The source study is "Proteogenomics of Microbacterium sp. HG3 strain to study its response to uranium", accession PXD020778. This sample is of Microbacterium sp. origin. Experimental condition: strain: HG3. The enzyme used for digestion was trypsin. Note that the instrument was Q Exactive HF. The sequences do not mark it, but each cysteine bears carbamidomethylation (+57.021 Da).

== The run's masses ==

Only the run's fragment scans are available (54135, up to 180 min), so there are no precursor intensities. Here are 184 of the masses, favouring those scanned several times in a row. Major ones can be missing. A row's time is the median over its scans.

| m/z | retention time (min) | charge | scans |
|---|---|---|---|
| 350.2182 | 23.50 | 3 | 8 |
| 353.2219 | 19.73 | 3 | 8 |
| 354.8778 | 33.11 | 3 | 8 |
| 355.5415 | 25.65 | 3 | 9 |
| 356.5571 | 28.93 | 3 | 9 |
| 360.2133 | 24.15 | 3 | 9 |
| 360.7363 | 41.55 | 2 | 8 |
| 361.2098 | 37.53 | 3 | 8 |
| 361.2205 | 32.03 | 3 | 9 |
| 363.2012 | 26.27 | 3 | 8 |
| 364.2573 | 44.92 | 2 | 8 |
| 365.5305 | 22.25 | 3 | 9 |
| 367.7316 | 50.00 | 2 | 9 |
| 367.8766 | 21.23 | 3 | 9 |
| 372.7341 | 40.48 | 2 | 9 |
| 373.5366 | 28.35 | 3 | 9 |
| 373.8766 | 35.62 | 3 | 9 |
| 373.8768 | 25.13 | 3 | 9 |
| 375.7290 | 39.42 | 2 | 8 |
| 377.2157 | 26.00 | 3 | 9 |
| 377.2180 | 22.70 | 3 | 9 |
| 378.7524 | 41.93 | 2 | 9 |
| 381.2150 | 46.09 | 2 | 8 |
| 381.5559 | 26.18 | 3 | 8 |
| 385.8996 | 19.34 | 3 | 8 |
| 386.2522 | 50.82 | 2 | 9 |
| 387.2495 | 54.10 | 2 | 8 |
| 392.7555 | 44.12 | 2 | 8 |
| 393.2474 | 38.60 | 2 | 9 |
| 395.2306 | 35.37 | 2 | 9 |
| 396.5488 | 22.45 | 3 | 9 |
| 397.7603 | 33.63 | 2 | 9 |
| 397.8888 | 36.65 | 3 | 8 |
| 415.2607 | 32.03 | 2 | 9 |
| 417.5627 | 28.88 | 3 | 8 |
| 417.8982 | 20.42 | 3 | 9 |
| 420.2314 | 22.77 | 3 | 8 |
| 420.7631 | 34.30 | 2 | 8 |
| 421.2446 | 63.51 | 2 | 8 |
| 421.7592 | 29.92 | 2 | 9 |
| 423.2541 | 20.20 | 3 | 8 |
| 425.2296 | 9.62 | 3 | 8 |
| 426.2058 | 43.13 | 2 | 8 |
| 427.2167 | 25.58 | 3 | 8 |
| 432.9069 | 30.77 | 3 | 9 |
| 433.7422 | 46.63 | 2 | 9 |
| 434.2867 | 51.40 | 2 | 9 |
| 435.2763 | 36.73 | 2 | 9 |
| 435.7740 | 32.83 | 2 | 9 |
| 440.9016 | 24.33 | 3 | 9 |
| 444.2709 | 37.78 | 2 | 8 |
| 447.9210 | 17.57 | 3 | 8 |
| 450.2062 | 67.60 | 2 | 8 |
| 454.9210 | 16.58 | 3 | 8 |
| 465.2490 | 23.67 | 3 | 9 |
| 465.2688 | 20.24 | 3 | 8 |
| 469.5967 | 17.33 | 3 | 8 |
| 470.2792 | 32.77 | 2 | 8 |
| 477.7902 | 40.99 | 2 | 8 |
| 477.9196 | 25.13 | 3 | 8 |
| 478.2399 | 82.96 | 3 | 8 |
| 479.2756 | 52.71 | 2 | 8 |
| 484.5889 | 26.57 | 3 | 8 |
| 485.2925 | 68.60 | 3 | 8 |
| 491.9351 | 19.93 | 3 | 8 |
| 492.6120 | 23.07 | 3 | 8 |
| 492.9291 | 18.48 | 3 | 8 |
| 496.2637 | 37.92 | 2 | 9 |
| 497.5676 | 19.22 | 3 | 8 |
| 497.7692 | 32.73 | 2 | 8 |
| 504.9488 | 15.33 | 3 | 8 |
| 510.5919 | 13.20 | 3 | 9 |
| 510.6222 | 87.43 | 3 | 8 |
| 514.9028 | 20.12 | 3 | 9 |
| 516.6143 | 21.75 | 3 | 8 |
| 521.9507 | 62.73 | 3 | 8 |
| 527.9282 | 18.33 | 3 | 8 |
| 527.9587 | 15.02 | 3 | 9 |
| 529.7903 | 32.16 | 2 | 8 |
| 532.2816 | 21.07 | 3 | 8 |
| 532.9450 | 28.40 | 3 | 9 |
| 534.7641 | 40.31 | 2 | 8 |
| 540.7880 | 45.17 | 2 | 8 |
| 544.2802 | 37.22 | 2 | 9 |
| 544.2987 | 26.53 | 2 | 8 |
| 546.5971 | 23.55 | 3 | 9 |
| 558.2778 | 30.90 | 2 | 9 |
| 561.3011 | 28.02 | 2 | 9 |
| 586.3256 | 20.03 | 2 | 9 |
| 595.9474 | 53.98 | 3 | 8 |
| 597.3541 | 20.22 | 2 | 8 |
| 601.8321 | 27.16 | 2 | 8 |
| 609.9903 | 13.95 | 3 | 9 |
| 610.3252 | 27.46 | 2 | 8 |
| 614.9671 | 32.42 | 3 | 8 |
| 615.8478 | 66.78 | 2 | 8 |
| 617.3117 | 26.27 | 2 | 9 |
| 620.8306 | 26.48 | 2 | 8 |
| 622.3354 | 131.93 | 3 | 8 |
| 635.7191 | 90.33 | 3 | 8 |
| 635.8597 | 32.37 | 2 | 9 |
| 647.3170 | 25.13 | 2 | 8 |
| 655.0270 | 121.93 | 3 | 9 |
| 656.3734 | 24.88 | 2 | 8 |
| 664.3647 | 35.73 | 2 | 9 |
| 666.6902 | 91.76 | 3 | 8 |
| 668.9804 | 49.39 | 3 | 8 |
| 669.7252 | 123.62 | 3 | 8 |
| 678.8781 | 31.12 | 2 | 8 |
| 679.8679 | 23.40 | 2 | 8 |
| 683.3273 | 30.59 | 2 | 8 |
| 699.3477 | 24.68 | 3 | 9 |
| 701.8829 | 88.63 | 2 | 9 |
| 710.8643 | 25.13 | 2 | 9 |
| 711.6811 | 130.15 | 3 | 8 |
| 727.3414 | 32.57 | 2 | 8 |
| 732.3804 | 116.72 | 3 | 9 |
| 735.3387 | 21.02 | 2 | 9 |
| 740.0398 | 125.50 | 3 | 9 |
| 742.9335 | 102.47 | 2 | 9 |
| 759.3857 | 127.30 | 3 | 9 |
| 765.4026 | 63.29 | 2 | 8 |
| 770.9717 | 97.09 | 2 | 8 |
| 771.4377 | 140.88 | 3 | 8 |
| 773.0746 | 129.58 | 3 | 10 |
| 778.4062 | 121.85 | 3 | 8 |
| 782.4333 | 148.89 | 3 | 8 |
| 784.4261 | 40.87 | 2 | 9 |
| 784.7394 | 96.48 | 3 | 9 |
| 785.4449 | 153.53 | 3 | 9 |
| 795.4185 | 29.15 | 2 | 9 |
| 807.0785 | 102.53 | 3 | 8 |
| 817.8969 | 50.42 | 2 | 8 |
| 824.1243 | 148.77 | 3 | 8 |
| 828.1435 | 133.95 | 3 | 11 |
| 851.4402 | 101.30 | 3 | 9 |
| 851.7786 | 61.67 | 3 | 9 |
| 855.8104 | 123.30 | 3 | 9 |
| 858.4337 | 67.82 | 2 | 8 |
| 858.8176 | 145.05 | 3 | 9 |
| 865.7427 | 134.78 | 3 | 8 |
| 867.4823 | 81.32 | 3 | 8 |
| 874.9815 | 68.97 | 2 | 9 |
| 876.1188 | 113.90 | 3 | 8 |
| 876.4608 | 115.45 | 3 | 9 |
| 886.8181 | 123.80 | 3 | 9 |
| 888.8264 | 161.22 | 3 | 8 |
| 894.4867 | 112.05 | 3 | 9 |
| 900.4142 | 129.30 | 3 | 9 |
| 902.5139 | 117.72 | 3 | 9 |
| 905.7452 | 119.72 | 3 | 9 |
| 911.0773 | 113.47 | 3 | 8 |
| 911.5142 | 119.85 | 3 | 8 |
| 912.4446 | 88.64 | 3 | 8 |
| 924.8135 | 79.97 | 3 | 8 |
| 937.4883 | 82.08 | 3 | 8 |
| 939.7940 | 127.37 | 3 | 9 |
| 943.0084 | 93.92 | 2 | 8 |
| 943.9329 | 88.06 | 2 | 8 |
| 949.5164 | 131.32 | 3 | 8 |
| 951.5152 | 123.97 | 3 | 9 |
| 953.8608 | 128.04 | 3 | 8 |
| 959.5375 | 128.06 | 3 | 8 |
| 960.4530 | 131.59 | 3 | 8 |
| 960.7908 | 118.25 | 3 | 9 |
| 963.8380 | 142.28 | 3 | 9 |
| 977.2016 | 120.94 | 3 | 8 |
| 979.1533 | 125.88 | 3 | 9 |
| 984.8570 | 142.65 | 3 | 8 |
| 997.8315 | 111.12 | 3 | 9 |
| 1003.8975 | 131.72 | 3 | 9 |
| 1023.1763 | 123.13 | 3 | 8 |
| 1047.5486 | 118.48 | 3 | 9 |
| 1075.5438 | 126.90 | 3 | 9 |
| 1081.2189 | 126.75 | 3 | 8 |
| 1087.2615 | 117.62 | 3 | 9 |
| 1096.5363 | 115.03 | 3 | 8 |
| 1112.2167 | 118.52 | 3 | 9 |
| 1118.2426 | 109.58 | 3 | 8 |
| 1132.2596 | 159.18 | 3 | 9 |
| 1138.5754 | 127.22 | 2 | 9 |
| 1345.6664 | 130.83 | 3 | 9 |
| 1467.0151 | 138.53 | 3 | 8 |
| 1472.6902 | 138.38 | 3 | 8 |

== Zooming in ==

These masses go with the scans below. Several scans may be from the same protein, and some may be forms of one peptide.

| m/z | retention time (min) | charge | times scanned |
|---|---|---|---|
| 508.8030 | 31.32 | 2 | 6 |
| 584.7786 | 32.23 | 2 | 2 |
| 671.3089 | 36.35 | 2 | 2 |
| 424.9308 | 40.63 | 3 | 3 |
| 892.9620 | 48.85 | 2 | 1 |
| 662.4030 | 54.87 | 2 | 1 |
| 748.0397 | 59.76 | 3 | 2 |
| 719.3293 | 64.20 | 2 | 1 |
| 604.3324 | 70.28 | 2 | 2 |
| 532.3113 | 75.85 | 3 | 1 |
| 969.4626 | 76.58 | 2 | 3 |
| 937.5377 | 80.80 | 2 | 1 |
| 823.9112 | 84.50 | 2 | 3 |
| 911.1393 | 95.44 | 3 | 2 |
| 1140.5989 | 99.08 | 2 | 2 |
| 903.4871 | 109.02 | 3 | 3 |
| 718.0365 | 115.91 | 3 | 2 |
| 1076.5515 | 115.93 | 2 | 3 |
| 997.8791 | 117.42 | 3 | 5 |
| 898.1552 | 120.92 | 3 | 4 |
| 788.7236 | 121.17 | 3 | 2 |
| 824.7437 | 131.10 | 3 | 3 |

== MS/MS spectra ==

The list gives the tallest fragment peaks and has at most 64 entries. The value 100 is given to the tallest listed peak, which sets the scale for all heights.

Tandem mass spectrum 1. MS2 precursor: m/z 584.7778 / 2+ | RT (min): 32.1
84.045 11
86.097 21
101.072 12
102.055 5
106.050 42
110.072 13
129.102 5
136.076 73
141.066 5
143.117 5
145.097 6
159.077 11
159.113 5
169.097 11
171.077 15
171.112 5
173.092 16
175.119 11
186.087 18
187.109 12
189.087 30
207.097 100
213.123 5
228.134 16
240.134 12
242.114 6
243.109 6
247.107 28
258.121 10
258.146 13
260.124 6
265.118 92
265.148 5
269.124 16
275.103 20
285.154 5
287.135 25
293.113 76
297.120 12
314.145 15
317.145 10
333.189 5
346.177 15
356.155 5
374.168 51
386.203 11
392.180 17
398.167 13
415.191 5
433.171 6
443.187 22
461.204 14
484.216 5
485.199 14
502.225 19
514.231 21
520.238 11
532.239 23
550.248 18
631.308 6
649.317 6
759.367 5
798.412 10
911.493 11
Fragment matches: 106.05 -> y1 +S | 207.10 -> y2 +T | 520.24 -> y6 | 293.11 -> b2 +EY | 392.18 -> b3 +V | 550.25 -> b5 +SA | 649.32 -> b6 +V | 189.09 -> y2-H2O | 260.12 -> y3-H2O | 317.15 -> y4-H2O | 502.23 -> y6-H2O | 275.10 -> b2-H2O | 374.17 -> b3-H2O | 461.20 -> b4-H2O | 532.24 -> b5-H2O | 631.31 -> b6-H2O | 759.37 -> b7-H2O | 102.06 -> a1 | 265.12 -> a2 | 141.07 -> SA-H2O internal | 143.12 -> AV-CO internal | 145.10 -> AT-CO internal | 159.08 -> SA internal | 159.11 -> VS-CO internal | 169.10 -> VS-H2O internal | 171.11 -> AV internal | 173.09 -> AT internal | 186.09 -> QG internal | 187.11 -> VS internal | 228.13 -> VQ internal | 240.13 -> VSA-H2O internal | 243.11 -> QGG internal | 258.15 -> VSA internal | 285.15 -> VQG internal | 287.14 -> GGAT internal | 314.15 -> QGGA internal | 386.20 -> SAVQ internal | 84.05 -> E-H2O immonium | 101.07 -> Q immonium | 136.08 -> Y immonium
Leading candidate: EYVSAVQGGATS
ID confidence: confident

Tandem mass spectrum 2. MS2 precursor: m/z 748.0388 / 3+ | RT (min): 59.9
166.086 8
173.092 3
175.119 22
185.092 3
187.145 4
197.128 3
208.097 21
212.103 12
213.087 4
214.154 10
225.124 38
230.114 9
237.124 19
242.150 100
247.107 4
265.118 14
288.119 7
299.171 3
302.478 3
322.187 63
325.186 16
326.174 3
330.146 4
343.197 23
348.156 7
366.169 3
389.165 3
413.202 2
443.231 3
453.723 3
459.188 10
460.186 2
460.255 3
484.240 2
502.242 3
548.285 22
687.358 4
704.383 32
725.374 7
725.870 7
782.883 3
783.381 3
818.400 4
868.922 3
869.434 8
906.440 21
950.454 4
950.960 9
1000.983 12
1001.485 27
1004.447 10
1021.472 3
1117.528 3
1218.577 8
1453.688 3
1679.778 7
Fragment matches: 175.12 -> y1 +R | 322.19 -> y2 +F | 548.29 -> y4 +PE | 704.38 -> y5 +R | 906.44 -> y7 +SD | 453.72 -> y7++ | 1021.47 -> y8 +D | 725.37 -> y12++ | 782.88 -> y13++ +D | 818.40 -> y14++ +A | 868.92 -> y15++ +T | 950.45 -> y16++ +Y | 1000.98 -> y17++ +T | 242.15 -> b2 +IQ | 343.20 -> b3 +T | 687.36 -> y5-NH3 | 1004.45 -> y8-NH3 | 1117.53 -> y9-NH3 | 1218.58 -> y10-NH3 | 225.12 -> b2-NH3 | 325.19 -> b3-H2O | 326.17 -> b3-NH3 | 214.15 -> a2 | 173.09 -> TA internal | 212.10 -> QT-H2O internal | 230.11 -> QT internal | 237.12 -> TY-CO internal | 247.11 -> TY-H2O internal | 265.12 -> TY internal | 288.12 -> TAD internal | 389.17 -> TADT internal | 725.87 -> y12++ iso1 | 783.38 -> y13++ iso1 | 1001.49 -> y17++ iso1
Leading candidate: IQTYTADTLTIDSDRPEFR
ID confidence: confident

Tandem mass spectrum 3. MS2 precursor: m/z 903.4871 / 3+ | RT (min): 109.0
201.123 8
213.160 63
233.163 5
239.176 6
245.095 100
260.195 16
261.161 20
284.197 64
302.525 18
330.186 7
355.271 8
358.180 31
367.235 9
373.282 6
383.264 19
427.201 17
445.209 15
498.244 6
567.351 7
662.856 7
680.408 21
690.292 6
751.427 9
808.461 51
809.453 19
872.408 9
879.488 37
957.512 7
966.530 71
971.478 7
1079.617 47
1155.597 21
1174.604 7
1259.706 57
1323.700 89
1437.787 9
Fragment matches: 260.20 -> y2 +LK | 373.28 -> y3 +L | 680.41 -> y6 +SGY | 751.43 -> y7 +A | 808.46 -> y8 +G | 879.49 -> y9 +A | 966.53 -> y10 +S | 1079.62 -> y11 +L | 1323.70 -> y13 +PM[Oxidation] | 213.16 -> b2 +VL | 284.20 -> b3 +A | 383.26 -> b4 +V | 957.51 -> b10 | 355.27 -> y3-H2O | 1259.71 -> y13-CH4SO | 567.35 -> b6-H2O | 1155.60 -> b12-H2O | 201.12 -> VT internal | 245.10 -> PM[Oxidation] internal | 358.18 -> LPM[Oxidation] internal | 445.21 -> PM[Oxidation]LS internal
Leading candidate: VLAVTTLDGSDTVLPM[Oxidation]LSAGASGYLLK
ID confidence: confident

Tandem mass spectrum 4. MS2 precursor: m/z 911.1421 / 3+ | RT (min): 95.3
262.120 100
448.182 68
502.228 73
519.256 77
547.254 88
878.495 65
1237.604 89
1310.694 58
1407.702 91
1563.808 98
Fragment matches: 878.50 -> y7 | 1237.60 -> y10 +DED | 1407.70 -> y12 +AV | 1563.81 -> y14 +GV | 448.18 -> b5 | 547.25 -> b6 +V | 519.26 -> a6 | 262.12 -> GGF internal
Leading candidate: ADGGFVVPTGPGLGVAVDEDAIKEYVR
ID confidence: tentative

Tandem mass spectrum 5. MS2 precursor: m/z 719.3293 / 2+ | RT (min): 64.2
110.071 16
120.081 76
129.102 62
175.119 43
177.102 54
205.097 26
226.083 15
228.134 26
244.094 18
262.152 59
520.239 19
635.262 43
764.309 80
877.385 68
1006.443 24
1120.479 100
Fragment matches: 175.12 -> y1 +R | 262.15 -> y2 +S | 520.24 -> y4 +EE | 635.26 -> y5 +D | 764.31 -> y6 +E | 877.39 -> y7 +I | 1006.44 -> y8 +E | 1120.48 -> y9 +N | 205.10 -> b2 +GF | 177.10 -> a2 | 226.08 -> NE-H2O internal | 228.13 -> IN internal | 244.09 -> NE internal | 120.08 -> F immonium
Leading candidate: GFINEIEDEESR
ID confidence: confident

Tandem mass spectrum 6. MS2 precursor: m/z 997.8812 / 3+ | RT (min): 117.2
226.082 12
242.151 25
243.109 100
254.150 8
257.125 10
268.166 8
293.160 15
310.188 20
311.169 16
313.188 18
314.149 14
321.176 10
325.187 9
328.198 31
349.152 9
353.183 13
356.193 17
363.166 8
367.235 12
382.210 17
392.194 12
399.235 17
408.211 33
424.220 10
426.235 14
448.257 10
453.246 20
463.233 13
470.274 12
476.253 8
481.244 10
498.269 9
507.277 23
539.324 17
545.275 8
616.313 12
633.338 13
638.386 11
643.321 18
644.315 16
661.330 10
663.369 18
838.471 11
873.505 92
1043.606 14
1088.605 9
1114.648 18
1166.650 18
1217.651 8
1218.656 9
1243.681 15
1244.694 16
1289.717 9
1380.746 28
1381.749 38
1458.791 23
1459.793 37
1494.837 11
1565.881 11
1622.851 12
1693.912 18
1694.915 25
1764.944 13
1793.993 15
Fragment matches: 321.18 -> y3 +SSK | 408.21 -> y4 +S | 507.28 -> y5 +V | 663.37 -> y7 +GV | 873.51 -> y9 +PL | 1043.61 -> y11 +GI | 1114.65 -> y12 +A | 1243.68 -> y13 +E | 1380.75 -> y14 +H | 1693.91 -> y17 +EAL | 243.11 -> b3 +GQG | 356.19 -> b4 +I | 498.27 -> b6 +AA | 661.33 -> b7 +Y | 1458.79 -> y30-H2O++ | 226.08 -> b3-NH3 | 481.24 -> b6-NH3 | 643.32 -> b7-H2O | 328.20 -> a4 | 470.27 -> a6 | 633.34 -> a7 | 242.15 -> GIA internal | 268.17 -> GIP internal | 313.19 -> GIAA internal | 367.24 -> PLGV internal | 426.24 -> PGSLA internal | 1244.69 -> y13 iso1 | 1381.75 -> y14 iso1 | 1694.92 -> y17 iso1
Leading candidate: GQGIAAYPGSLALVEALHEAGIPLGVVSSSK
ID confidence: fairly confident

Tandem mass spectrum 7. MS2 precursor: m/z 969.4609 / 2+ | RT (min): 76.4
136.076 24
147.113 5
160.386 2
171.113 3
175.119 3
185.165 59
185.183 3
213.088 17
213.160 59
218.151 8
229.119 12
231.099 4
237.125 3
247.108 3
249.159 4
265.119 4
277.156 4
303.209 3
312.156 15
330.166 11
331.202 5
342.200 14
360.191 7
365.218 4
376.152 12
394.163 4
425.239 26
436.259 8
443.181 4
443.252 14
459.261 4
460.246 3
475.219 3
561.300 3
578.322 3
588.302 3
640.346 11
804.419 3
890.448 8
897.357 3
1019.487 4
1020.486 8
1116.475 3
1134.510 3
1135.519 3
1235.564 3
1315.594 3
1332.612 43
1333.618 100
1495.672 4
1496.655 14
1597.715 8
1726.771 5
Fragment matches: 147.11 -> y1 +K | 218.15 -> y2 +A | 365.22 -> y3 +F | 436.26 -> y4 +A | 640.35 -> y6 +GF | 890.45 -> y8 +SY | 1019.49 -> y9 +E | 1134.51 -> y10 +D | 1235.56 -> y11 +T | 1332.61 -> y12 +P | 1495.67 -> y13 +Y | 213.16 -> b2 +IV | 342.20 -> b3 +E | 443.25 -> b4 +T | 804.42 -> b7 +YPT | 1135.52 -> b10 +DES | 1315.59 -> y12-NH3 | 425.24 -> b4-H2O | 588.30 -> b5-H2O | 185.17 -> a2 | 213.09 -> ET-H2O internal | 229.12 -> VE internal | 231.10 -> ET internal | 237.13 -> TY-CO internal | 247.11 -> TY-H2O internal | 265.12 -> TY internal | 312.16 -> VET-H2O internal | 330.17 -> VET internal | 376.15 -> ETY-H2O internal | 394.16 -> ETY internal | 443.18 -> PTDE internal | 136.08 -> Y immonium
Leading candidate: IVETYPTDESYGFAFAK
ID confidence: confident

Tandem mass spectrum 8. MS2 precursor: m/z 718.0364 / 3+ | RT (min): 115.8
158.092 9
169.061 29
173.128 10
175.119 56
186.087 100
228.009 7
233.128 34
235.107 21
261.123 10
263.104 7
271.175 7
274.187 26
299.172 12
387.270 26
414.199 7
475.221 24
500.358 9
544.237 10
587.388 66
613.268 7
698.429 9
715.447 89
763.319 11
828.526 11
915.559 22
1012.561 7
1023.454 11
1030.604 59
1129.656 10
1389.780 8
Fragment matches: 175.12 -> y1 +R | 274.19 -> y2 +V | 387.27 -> y3 +L | 500.36 -> y4 +L | 587.39 -> y5 +S | 715.45 -> y6 +Q | 828.53 -> y7 +L | 915.56 -> y8 +S | 1030.60 -> y9 +D | 1129.66 -> y10 +V | 1389.78 -> y12 +PY | 186.09 -> b2 +AN | 299.17 -> b3 +I | 414.20 -> b4 +D | 763.32 -> b7 +FSD | 1023.45 -> b9 +PY | 698.43 -> y6-NH3 | 1012.56 -> y9-H2O | 169.06 -> b2-NH3 | 544.24 -> b5-NH3 | 158.09 -> a2 | 271.18 -> a3 | 233.13 -> PY-CO internal | 235.11 -> FS internal | 261.12 -> PY internal | 263.10 -> DF internal | 475.22 -> DPYV internal
Leading candidate: ANIDFSDPYVDSLQSLLVR
ID confidence: leaning
Also possible: ANLDFSDPYVDSLQSLLVR - doubtful
These differ only by I and L, which have the same mass.

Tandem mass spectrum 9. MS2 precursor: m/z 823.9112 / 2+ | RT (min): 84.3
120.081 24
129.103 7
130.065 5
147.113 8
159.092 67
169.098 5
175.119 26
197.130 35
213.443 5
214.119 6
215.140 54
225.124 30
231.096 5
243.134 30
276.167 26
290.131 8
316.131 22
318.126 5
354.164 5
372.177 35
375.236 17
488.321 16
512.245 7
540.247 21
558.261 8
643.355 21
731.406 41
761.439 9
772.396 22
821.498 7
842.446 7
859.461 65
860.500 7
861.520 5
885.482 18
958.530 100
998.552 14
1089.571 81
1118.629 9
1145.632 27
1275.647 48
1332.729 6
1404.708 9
Fragment matches: 175.12 -> y1 +R | 276.17 -> y2 +T | 375.24 -> y3 +V | 488.32 -> y4 +L | 731.41 -> y6 +NE | 859.46 -> y7 +Q | 958.53 -> y8 +V | 1089.57 -> y9 +M | 1275.65 -> y10 +W | 1404.71 -> y11 +E | 243.13 -> b2 +EL | 372.18 -> b3 +E | 558.26 -> b4 +W | 842.45 -> y7-NH3 | 225.12 -> b2-H2O | 354.16 -> b3-H2O | 540.25 -> b4-H2O | 215.14 -> a2 | 290.13 -> WM-CO internal | 316.13 -> EW internal | 318.13 -> WM internal | 159.09 -> W immonium
Leading candidate: ELEWMVQNELVTR
ID confidence: confident

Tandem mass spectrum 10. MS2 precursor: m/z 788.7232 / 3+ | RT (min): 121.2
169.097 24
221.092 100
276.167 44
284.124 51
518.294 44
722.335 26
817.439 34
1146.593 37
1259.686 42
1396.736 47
Fragment matches: 276.17 -> y2 +TR | 518.29 -> y4 +LE | 817.44 -> y7 +ALD | 1146.59 -> y10 +ESL | 1259.69 -> y11 +L | 1396.74 -> y12 +H | 221.09 -> b2 +YG | 169.10 -> PA internal | 284.12 -> PAD internal
Leading candidate: YGYPADVMAHLESLALDLETR
ID confidence: fairly confident

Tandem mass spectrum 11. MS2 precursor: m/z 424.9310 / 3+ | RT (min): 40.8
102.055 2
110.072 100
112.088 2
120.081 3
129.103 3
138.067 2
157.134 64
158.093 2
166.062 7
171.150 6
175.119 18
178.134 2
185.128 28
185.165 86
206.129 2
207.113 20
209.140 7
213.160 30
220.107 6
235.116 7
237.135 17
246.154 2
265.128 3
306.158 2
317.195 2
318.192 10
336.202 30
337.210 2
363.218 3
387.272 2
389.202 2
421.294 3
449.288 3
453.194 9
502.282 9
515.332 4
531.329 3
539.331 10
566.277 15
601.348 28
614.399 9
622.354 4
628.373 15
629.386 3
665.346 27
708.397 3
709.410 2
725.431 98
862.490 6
Fragment matches: 175.12 -> y1 +R | 246.15 -> y2 +A | 317.20 -> y3 +A | 531.33 -> y5 +TL | 628.37 -> y6 +P | 725.43 -> y7 +P | 363.22 -> y7++ | 862.49 -> y8 +H | 213.16 -> b2 +VL | 158.09 -> y1-NH3 | 708.40 -> y7-NH3 | 185.17 -> a2 | 157.13 -> LA-CO internal | 185.13 -> LA internal | 209.14 -> VH-CO internal | 237.14 -> VH internal | 336.20 -> VVH internal | 449.29 -> LVVH internal | 110.07 -> H immonium | 112.09 -> R-NH3 immonium
Leading candidate: VLVVHPPTLAAR
ID confidence: confident

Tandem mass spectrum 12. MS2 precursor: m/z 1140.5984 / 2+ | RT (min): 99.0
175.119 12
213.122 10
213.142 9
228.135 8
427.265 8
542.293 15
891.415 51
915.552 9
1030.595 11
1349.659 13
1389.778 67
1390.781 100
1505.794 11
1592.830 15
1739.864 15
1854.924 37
Fragment matches: 175.12 -> y1 +R | 915.55 -> y8 | 1030.60 -> y9 +D | 1389.78 -> y12 +PYV | 427.27 -> b4 | 542.29 -> b5 +D | 891.42 -> b8 +FSD | 228.14 -> NI internal | 1390.78 -> y12 iso1
Leading candidate: KANIDFSDPYVDSLQSLLVR
ID confidence: leaning
Also possible: KANLDFSDPYVDSLQSLLVR - doubtful
These differ only by I and L, which have the same mass.

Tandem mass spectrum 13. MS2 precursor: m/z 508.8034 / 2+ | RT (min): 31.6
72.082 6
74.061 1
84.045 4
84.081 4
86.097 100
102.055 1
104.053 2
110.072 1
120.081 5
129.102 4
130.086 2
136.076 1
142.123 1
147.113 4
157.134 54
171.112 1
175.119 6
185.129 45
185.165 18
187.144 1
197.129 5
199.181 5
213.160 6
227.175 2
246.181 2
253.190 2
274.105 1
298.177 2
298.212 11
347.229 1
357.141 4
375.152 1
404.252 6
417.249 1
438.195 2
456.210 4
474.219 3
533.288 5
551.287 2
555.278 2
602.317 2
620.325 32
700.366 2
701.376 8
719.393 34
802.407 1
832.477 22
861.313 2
Fragment matches: 147.11 -> y1 +K | 246.18 -> y2 +V | 347.23 -> y3 +T | 404.25 -> y4 +G | 533.29 -> y5 +E | 620.33 -> y6 +S | 719.39 -> y7 +V | 832.48 -> y8 +I | 185.13 -> b2 +AL | 298.21 -> b3 +I | 129.10 -> y1-H2O | 130.09 -> y1-NH3 | 602.32 -> y6-H2O | 701.38 -> y7-H2O | 157.13 -> a2 | 185.17 -> IV-CO internal | 199.18 -> LI-CO internal | 213.16 -> IV internal | 227.18 -> LI internal | 274.11 -> SEG internal | 375.15 -> SEGT internal | 72.08 -> V immonium | 74.06 -> T immonium | 84.05 -> E-H2O immonium | 84.08 -> K-NH3 immonium | 86.10 -> L/I immonium | 102.06 -> E immonium
Leading candidate: ALIVSEGTVK
ID confidence: confident

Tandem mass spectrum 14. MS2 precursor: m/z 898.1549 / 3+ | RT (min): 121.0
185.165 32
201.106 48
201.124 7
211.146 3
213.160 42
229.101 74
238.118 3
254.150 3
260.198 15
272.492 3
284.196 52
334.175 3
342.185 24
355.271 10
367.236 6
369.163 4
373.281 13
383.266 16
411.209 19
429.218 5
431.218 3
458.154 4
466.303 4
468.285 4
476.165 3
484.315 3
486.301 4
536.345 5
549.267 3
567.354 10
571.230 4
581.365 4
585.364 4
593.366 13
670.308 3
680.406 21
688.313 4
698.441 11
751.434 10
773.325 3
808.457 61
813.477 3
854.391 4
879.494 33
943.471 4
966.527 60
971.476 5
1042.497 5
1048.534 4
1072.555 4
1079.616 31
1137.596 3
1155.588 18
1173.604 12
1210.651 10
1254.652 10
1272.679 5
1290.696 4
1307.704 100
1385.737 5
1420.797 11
Against scan 3, the neutral mass is about 16.00 Da lighter. Shared peaks include that scan's y2, y3, y6, y7, y8, y9, y10 and y11. Moved by the same mass: scan 3's y13 to 1307.70.
Fragment matches: 260.20 -> y2 +LK | 373.28 -> y3 +L | 536.35 -> y4 +Y | 593.37 -> y5 +G | 680.41 -> y6 +S | 751.43 -> y7 +A | 808.46 -> y8 +G | 879.49 -> y9 +A | 966.53 -> y10 +S | 1079.62 -> y11 +L | 1210.65 -> y12 +M | 1307.70 -> y13 +P | 1420.80 -> y14 +L | 1155.59 -> y23++ | 213.16 -> b2 +VL | 284.20 -> b3 +A | 383.27 -> b4 +V | 484.32 -> b5 +T | 585.36 -> b6 +T | 698.44 -> b7 +L | 813.48 -> b8 +D | 1072.56 -> b11 +GSD | 1173.60 -> b12 +T | 1272.68 -> b13 +V | 1385.74 -> b14 +L | 355.27 -> y3-H2O | 1290.70 -> y13-NH3 | 466.30 -> b5-H2O | 567.35 -> b6-H2O | 1254.65 -> b13-H2O | 185.17 -> a2 | 201.11 -> PM-CO internal | 201.12 -> VT internal | 211.15 -> LP internal | 229.10 -> PM internal | 334.18 -> GYL internal | 342.19 -> LPM internal | 429.22 -> PMLS internal
Leading candidate: VLAVTTLDGSDTVLPMLSAGASGYLLK
ID confidence: confident

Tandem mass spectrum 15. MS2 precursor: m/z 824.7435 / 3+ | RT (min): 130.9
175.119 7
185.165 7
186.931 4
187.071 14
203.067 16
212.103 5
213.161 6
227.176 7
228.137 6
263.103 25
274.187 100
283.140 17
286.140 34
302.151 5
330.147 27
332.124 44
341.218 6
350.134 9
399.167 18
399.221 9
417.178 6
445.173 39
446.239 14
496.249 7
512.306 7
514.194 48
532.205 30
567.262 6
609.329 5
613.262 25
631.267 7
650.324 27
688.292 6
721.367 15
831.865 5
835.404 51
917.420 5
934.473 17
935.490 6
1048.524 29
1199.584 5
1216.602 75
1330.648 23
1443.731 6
Fragment matches: 175.12 -> y1 +R | 274.19 -> y2 +V | 446.24 -> y4 +GD | 650.32 -> y6 +GF | 721.37 -> y7 +A | 835.40 -> y8 +N | 934.47 -> y9 +V | 1048.52 -> y10 +N | 1216.60 -> y12 +PA | 1330.65 -> y13 +N | 1443.73 -> y14 +L | 330.15 -> b3 +[Gln->pyro-Glu]-QAF | 445.17 -> b4 +D | 532.21 -> b5 +S | 631.27 -> b6 +V | 688.29 -> b7 +G | 1199.58 -> y12-NH3 | 514.19 -> b5-H2O | 613.26 -> b6-H2O | 302.15 -> a3 | 417.18 -> a4 | 185.17 -> VL-CO internal | 187.07 -> GE internal | 203.07 -> DS internal | 212.10 -> NP internal | 213.16 -> VL internal | 227.18 -> LL internal | 263.10 -> FD internal | 283.14 -> NPA internal | 286.14 -> VGE internal | 332.12 -> FDS-H2O internal | 341.22 -> LLN internal | 350.13 -> FDS internal | 399.22 -> GEVL internal | 496.25 -> PANVN internal
Leading candidate: [Gln->pyro-Glu]-QAFDSVGEVLLNPANVNAGFGDVR
ID confidence: confident

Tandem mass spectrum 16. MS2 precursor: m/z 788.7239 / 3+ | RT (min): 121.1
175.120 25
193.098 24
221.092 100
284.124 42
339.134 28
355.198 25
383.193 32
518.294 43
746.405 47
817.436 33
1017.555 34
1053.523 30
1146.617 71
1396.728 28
Same precursor as scan 10 and at about the same time. The peaks in common include scan 10's b2, y4, y7, y10 and y12.
Fragment matches: 175.12 -> y1 +R | 518.29 -> y4 +LET | 746.41 -> y6 +LD | 817.44 -> y7 +A | 1017.56 -> y9 +SL | 1146.62 -> y10 +E | 1396.73 -> y12 +HL | 221.09 -> b2 +YG | 193.10 -> a2 | 284.12 -> PAD internal | 383.19 -> PADV internal
Leading candidate: YGYPADVMAHLESLALDLETR
ID confidence: fairly confident

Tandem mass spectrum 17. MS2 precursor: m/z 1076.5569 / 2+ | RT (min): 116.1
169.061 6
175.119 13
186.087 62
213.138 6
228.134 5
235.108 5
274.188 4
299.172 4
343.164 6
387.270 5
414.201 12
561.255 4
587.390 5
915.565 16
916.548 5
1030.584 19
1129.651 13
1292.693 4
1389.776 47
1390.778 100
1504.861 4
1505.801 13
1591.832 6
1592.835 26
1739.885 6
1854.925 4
Fragment matches: 175.12 -> y1 +R | 274.19 -> y2 +V | 387.27 -> y3 +L | 587.39 -> y5 +SL | 915.57 -> y8 +SLQ | 1030.58 -> y9 +D | 1129.65 -> y10 +V | 1389.78 -> y12 +PY | 1591.83 -> y14 +SD | 186.09 -> b2 +AN | 299.17 -> b3 +I | 414.20 -> b4 +D | 169.06 -> b2-NH3 | 228.13 -> NI internal | 235.11 -> FS internal | 343.16 -> NID internal
Leading candidate: ANIDFSDPYVDSLQSLLVR
ID confidence: leaning
Also possible: ANLDFSDPYVDSLQSLLVR - doubtful
These differ only by I and L, which have the same mass.

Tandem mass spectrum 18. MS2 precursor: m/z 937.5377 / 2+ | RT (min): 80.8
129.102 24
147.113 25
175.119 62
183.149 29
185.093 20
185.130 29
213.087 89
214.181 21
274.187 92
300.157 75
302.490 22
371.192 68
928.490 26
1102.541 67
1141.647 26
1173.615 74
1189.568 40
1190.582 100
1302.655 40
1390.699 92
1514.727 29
Fragment matches: -
Leading candidate: not identified

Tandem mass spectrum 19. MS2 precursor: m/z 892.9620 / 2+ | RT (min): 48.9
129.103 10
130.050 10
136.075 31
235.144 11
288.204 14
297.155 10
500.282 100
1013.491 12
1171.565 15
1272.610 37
Fragment matches: 500.28 -> y5 | 1013.49 -> y10 | 1171.57 -> y12 +SA | 1272.61 -> y13 +T | 129.10 -> y1-H2O
Leading candidate: VSLGGVTSANNGLDPANAK
ID confidence: tentative

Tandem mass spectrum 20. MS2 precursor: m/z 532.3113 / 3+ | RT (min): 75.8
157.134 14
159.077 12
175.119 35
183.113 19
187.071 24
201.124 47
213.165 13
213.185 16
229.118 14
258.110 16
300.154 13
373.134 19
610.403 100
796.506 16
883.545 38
Fragment matches: 610.40 -> y5 | 796.51 -> y7 +SV | 883.55 -> y8 +S | 229.12 -> b2 +LD | 300.15 -> b3 +A | 201.12 -> a2 | 159.08 -> DA-CO internal | 187.07 -> DA internal | 258.11 -> ADA internal | 373.13 -> DADA internal
Leading candidate: LDADAILSSVPPLRK
ID confidence: fairly confident

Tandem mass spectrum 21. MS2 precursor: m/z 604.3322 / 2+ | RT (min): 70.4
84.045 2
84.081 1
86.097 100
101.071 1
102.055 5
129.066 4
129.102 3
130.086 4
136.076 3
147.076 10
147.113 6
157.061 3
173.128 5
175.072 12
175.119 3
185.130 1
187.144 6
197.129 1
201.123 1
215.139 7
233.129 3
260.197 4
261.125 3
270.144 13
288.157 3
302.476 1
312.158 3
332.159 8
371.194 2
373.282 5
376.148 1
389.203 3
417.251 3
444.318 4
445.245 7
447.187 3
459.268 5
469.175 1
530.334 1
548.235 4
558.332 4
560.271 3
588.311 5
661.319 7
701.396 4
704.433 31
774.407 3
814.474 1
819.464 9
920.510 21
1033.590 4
Fragment matches: 147.11 -> y1 +K | 260.20 -> y2 +L | 373.28 -> y3 +L | 444.32 -> y4 +A | 704.43 -> y6 +PY | 819.46 -> y7 +D | 920.51 -> y8 +T | 1033.59 -> y9 +I | 175.07 -> b2 +SS | 288.16 -> b3 +I | 389.20 -> b4 +T | 129.10 -> y1-H2O | 130.09 -> y1-NH3 | 157.06 -> b2-H2O | 270.14 -> b3-H2O | 371.19 -> b4-H2O | 147.08 -> a2 | 173.13 -> SI-CO internal | 185.13 -> AL internal | 187.14 -> IT-CO internal | 197.13 -> IT-H2O internal | 201.12 -> SI internal | 215.14 -> IT internal | 233.13 -> PY-CO internal | 261.13 -> PY internal | 332.16 -> PYA internal | 376.15 -> DPY internal | 445.25 -> PYAL internal | 447.19 -> DPYA internal | 558.33 -> PYALL internal | 84.08 -> K-NH3 immonium | 86.10 -> L/I immonium | 136.08 -> Y immonium
Leading candidate: SSITDPYALLK
ID confidence: confident

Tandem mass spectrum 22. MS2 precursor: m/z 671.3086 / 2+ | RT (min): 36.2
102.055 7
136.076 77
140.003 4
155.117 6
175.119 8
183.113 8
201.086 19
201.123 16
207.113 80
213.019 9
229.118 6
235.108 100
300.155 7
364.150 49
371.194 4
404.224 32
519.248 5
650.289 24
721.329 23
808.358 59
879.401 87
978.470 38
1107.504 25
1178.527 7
Fragment matches: 175.12 -> y1 +R | 404.22 -> y4 +AAS | 519.25 -> y5 +D | 650.29 -> y6 +M | 721.33 -> y7 +A | 808.36 -> y8 +S | 879.40 -> y9 +A | 978.47 -> y10 +V | 1107.50 -> y11 +E | 1178.53 -> y12 +A | 235.11 -> b2 +YA | 364.15 -> b3 +E | 207.11 -> a2 | 201.09 -> AE internal | 201.12 -> EV-CO internal | 229.12 -> EV internal | 300.16 -> AEV internal | 371.19 -> AEVA internal | 102.06 -> E immonium | 136.08 -> Y immonium
Leading candidate: YAEVASAMDAASR
ID confidence: confident

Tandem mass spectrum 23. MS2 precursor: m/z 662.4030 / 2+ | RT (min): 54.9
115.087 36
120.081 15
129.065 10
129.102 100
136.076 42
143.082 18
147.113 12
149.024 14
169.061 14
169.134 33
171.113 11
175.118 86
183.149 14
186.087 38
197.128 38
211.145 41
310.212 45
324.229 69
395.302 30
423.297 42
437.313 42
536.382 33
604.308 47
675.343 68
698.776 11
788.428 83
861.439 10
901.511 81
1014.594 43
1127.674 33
Fragment matches: 175.12 -> y1 +R | 604.31 -> y5 | 675.34 -> y6 +A | 788.43 -> y7 +I | 901.51 -> y8 +L | 1014.59 -> y9 +L | 1127.67 -> y10 +L | 197.13 -> b2 +VP | 310.21 -> b3 +L | 423.30 -> b4 +L | 536.38 -> b5 +L | 169.13 -> a2 | 395.30 -> a4 | 129.07 -> AG internal | 183.15 -> PL-CO internal | 211.15 -> PL internal | 324.23 -> PLL internal | 437.31 -> PLLL internal
Leading candidate: VPLLLIAGEKDR
ID confidence: confident

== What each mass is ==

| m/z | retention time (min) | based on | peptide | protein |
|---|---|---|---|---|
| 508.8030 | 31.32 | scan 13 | ALIVSEGTVK | DNA-binding response regulator (A0A4Y4B8N9) |
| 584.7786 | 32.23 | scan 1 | EYVSAVQGGATS | - |
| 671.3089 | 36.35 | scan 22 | YAEVASAMDAASR | - |
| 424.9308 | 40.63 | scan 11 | VLVVHPPTLAAR | - |
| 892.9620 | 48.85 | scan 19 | VSLGGVTSANNGLDPANAK (uncertain) | Extracellular solute-binding protein (A0AAJ5V9D1), if the peptide is right |
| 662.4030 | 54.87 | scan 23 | VPLLLIAGEKDR | - |
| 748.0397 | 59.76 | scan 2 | IQTYTADTLTIDSDRPEFR | - |
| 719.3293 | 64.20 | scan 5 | GFINEIEDEESR | - |
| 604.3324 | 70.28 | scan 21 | SSITDPYALLK | - |
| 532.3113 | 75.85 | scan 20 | LDADAILSSVPPLRK | - |
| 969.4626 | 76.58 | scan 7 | IVETYPTDESYGFAFAK | Basic amino acid ABC transporter substrate-binding protein (A0AAD3X2S9) |
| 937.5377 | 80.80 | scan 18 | unknown | - |
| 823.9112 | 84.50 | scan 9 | ELEWMVQNELVTR | - |
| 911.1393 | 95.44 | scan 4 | ADGGFVVPTGPGLGVAVDEDAIKEYVR (uncertain) | - |
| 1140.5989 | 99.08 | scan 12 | KANIDFSDPYVDSLQSLLVR (I or L uncertain) | Basic amino acid ABC transporter substrate-binding protein (A0AAD3X2S9) |
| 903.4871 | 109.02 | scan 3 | VLAVTTLDGSDTVLPM[Oxidation]LSAGASGYLLK | DNA-binding response regulator (A0A4Y4B8N9) |
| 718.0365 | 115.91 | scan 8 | ANIDFSDPYVDSLQSLLVR (I or L uncertain) | Basic amino acid ABC transporter substrate-binding protein (A0AAD3X2S9) |
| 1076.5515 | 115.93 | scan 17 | ANIDFSDPYVDSLQSLLVR (I or L uncertain) | Basic amino acid ABC transporter substrate-binding protein (A0AAD3X2S9) |
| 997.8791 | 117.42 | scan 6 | GQGIAAYPGSLALVEALHEAGIPLGVVSSSK | - |
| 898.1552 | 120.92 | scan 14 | VLAVTTLDGSDTVLPMLSAGASGYLLK | DNA-binding response regulator (A0A4Y4B8N9) |
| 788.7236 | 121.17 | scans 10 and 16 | YGYPADVMAHLESLALDLETR | - |
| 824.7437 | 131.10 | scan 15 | [Gln->pyro-Glu]-QAFDSVGEVLLNPANVNAGFGDVR | Extracellular solute-binding protein (A0AAJ5V9D1) |

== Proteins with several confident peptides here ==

- Scans 3, 13 and 14: 2 peptides of DNA-binding response regulator (MLI01_31300, A0A4Y4B8N9, Microbacterium maritypicum). These scans cover residues 80-106 and 178-187 of its 218 residues.
- Scans 7, 8, 12 and 17: 3 peptides of Basic amino acid ABC transporter substrate-binding protein (F6W70_13265, A0AAD3X2S9, Microbacterium maritypicum). These scans cover residues 126-145 and 222-238 of its 272 residues.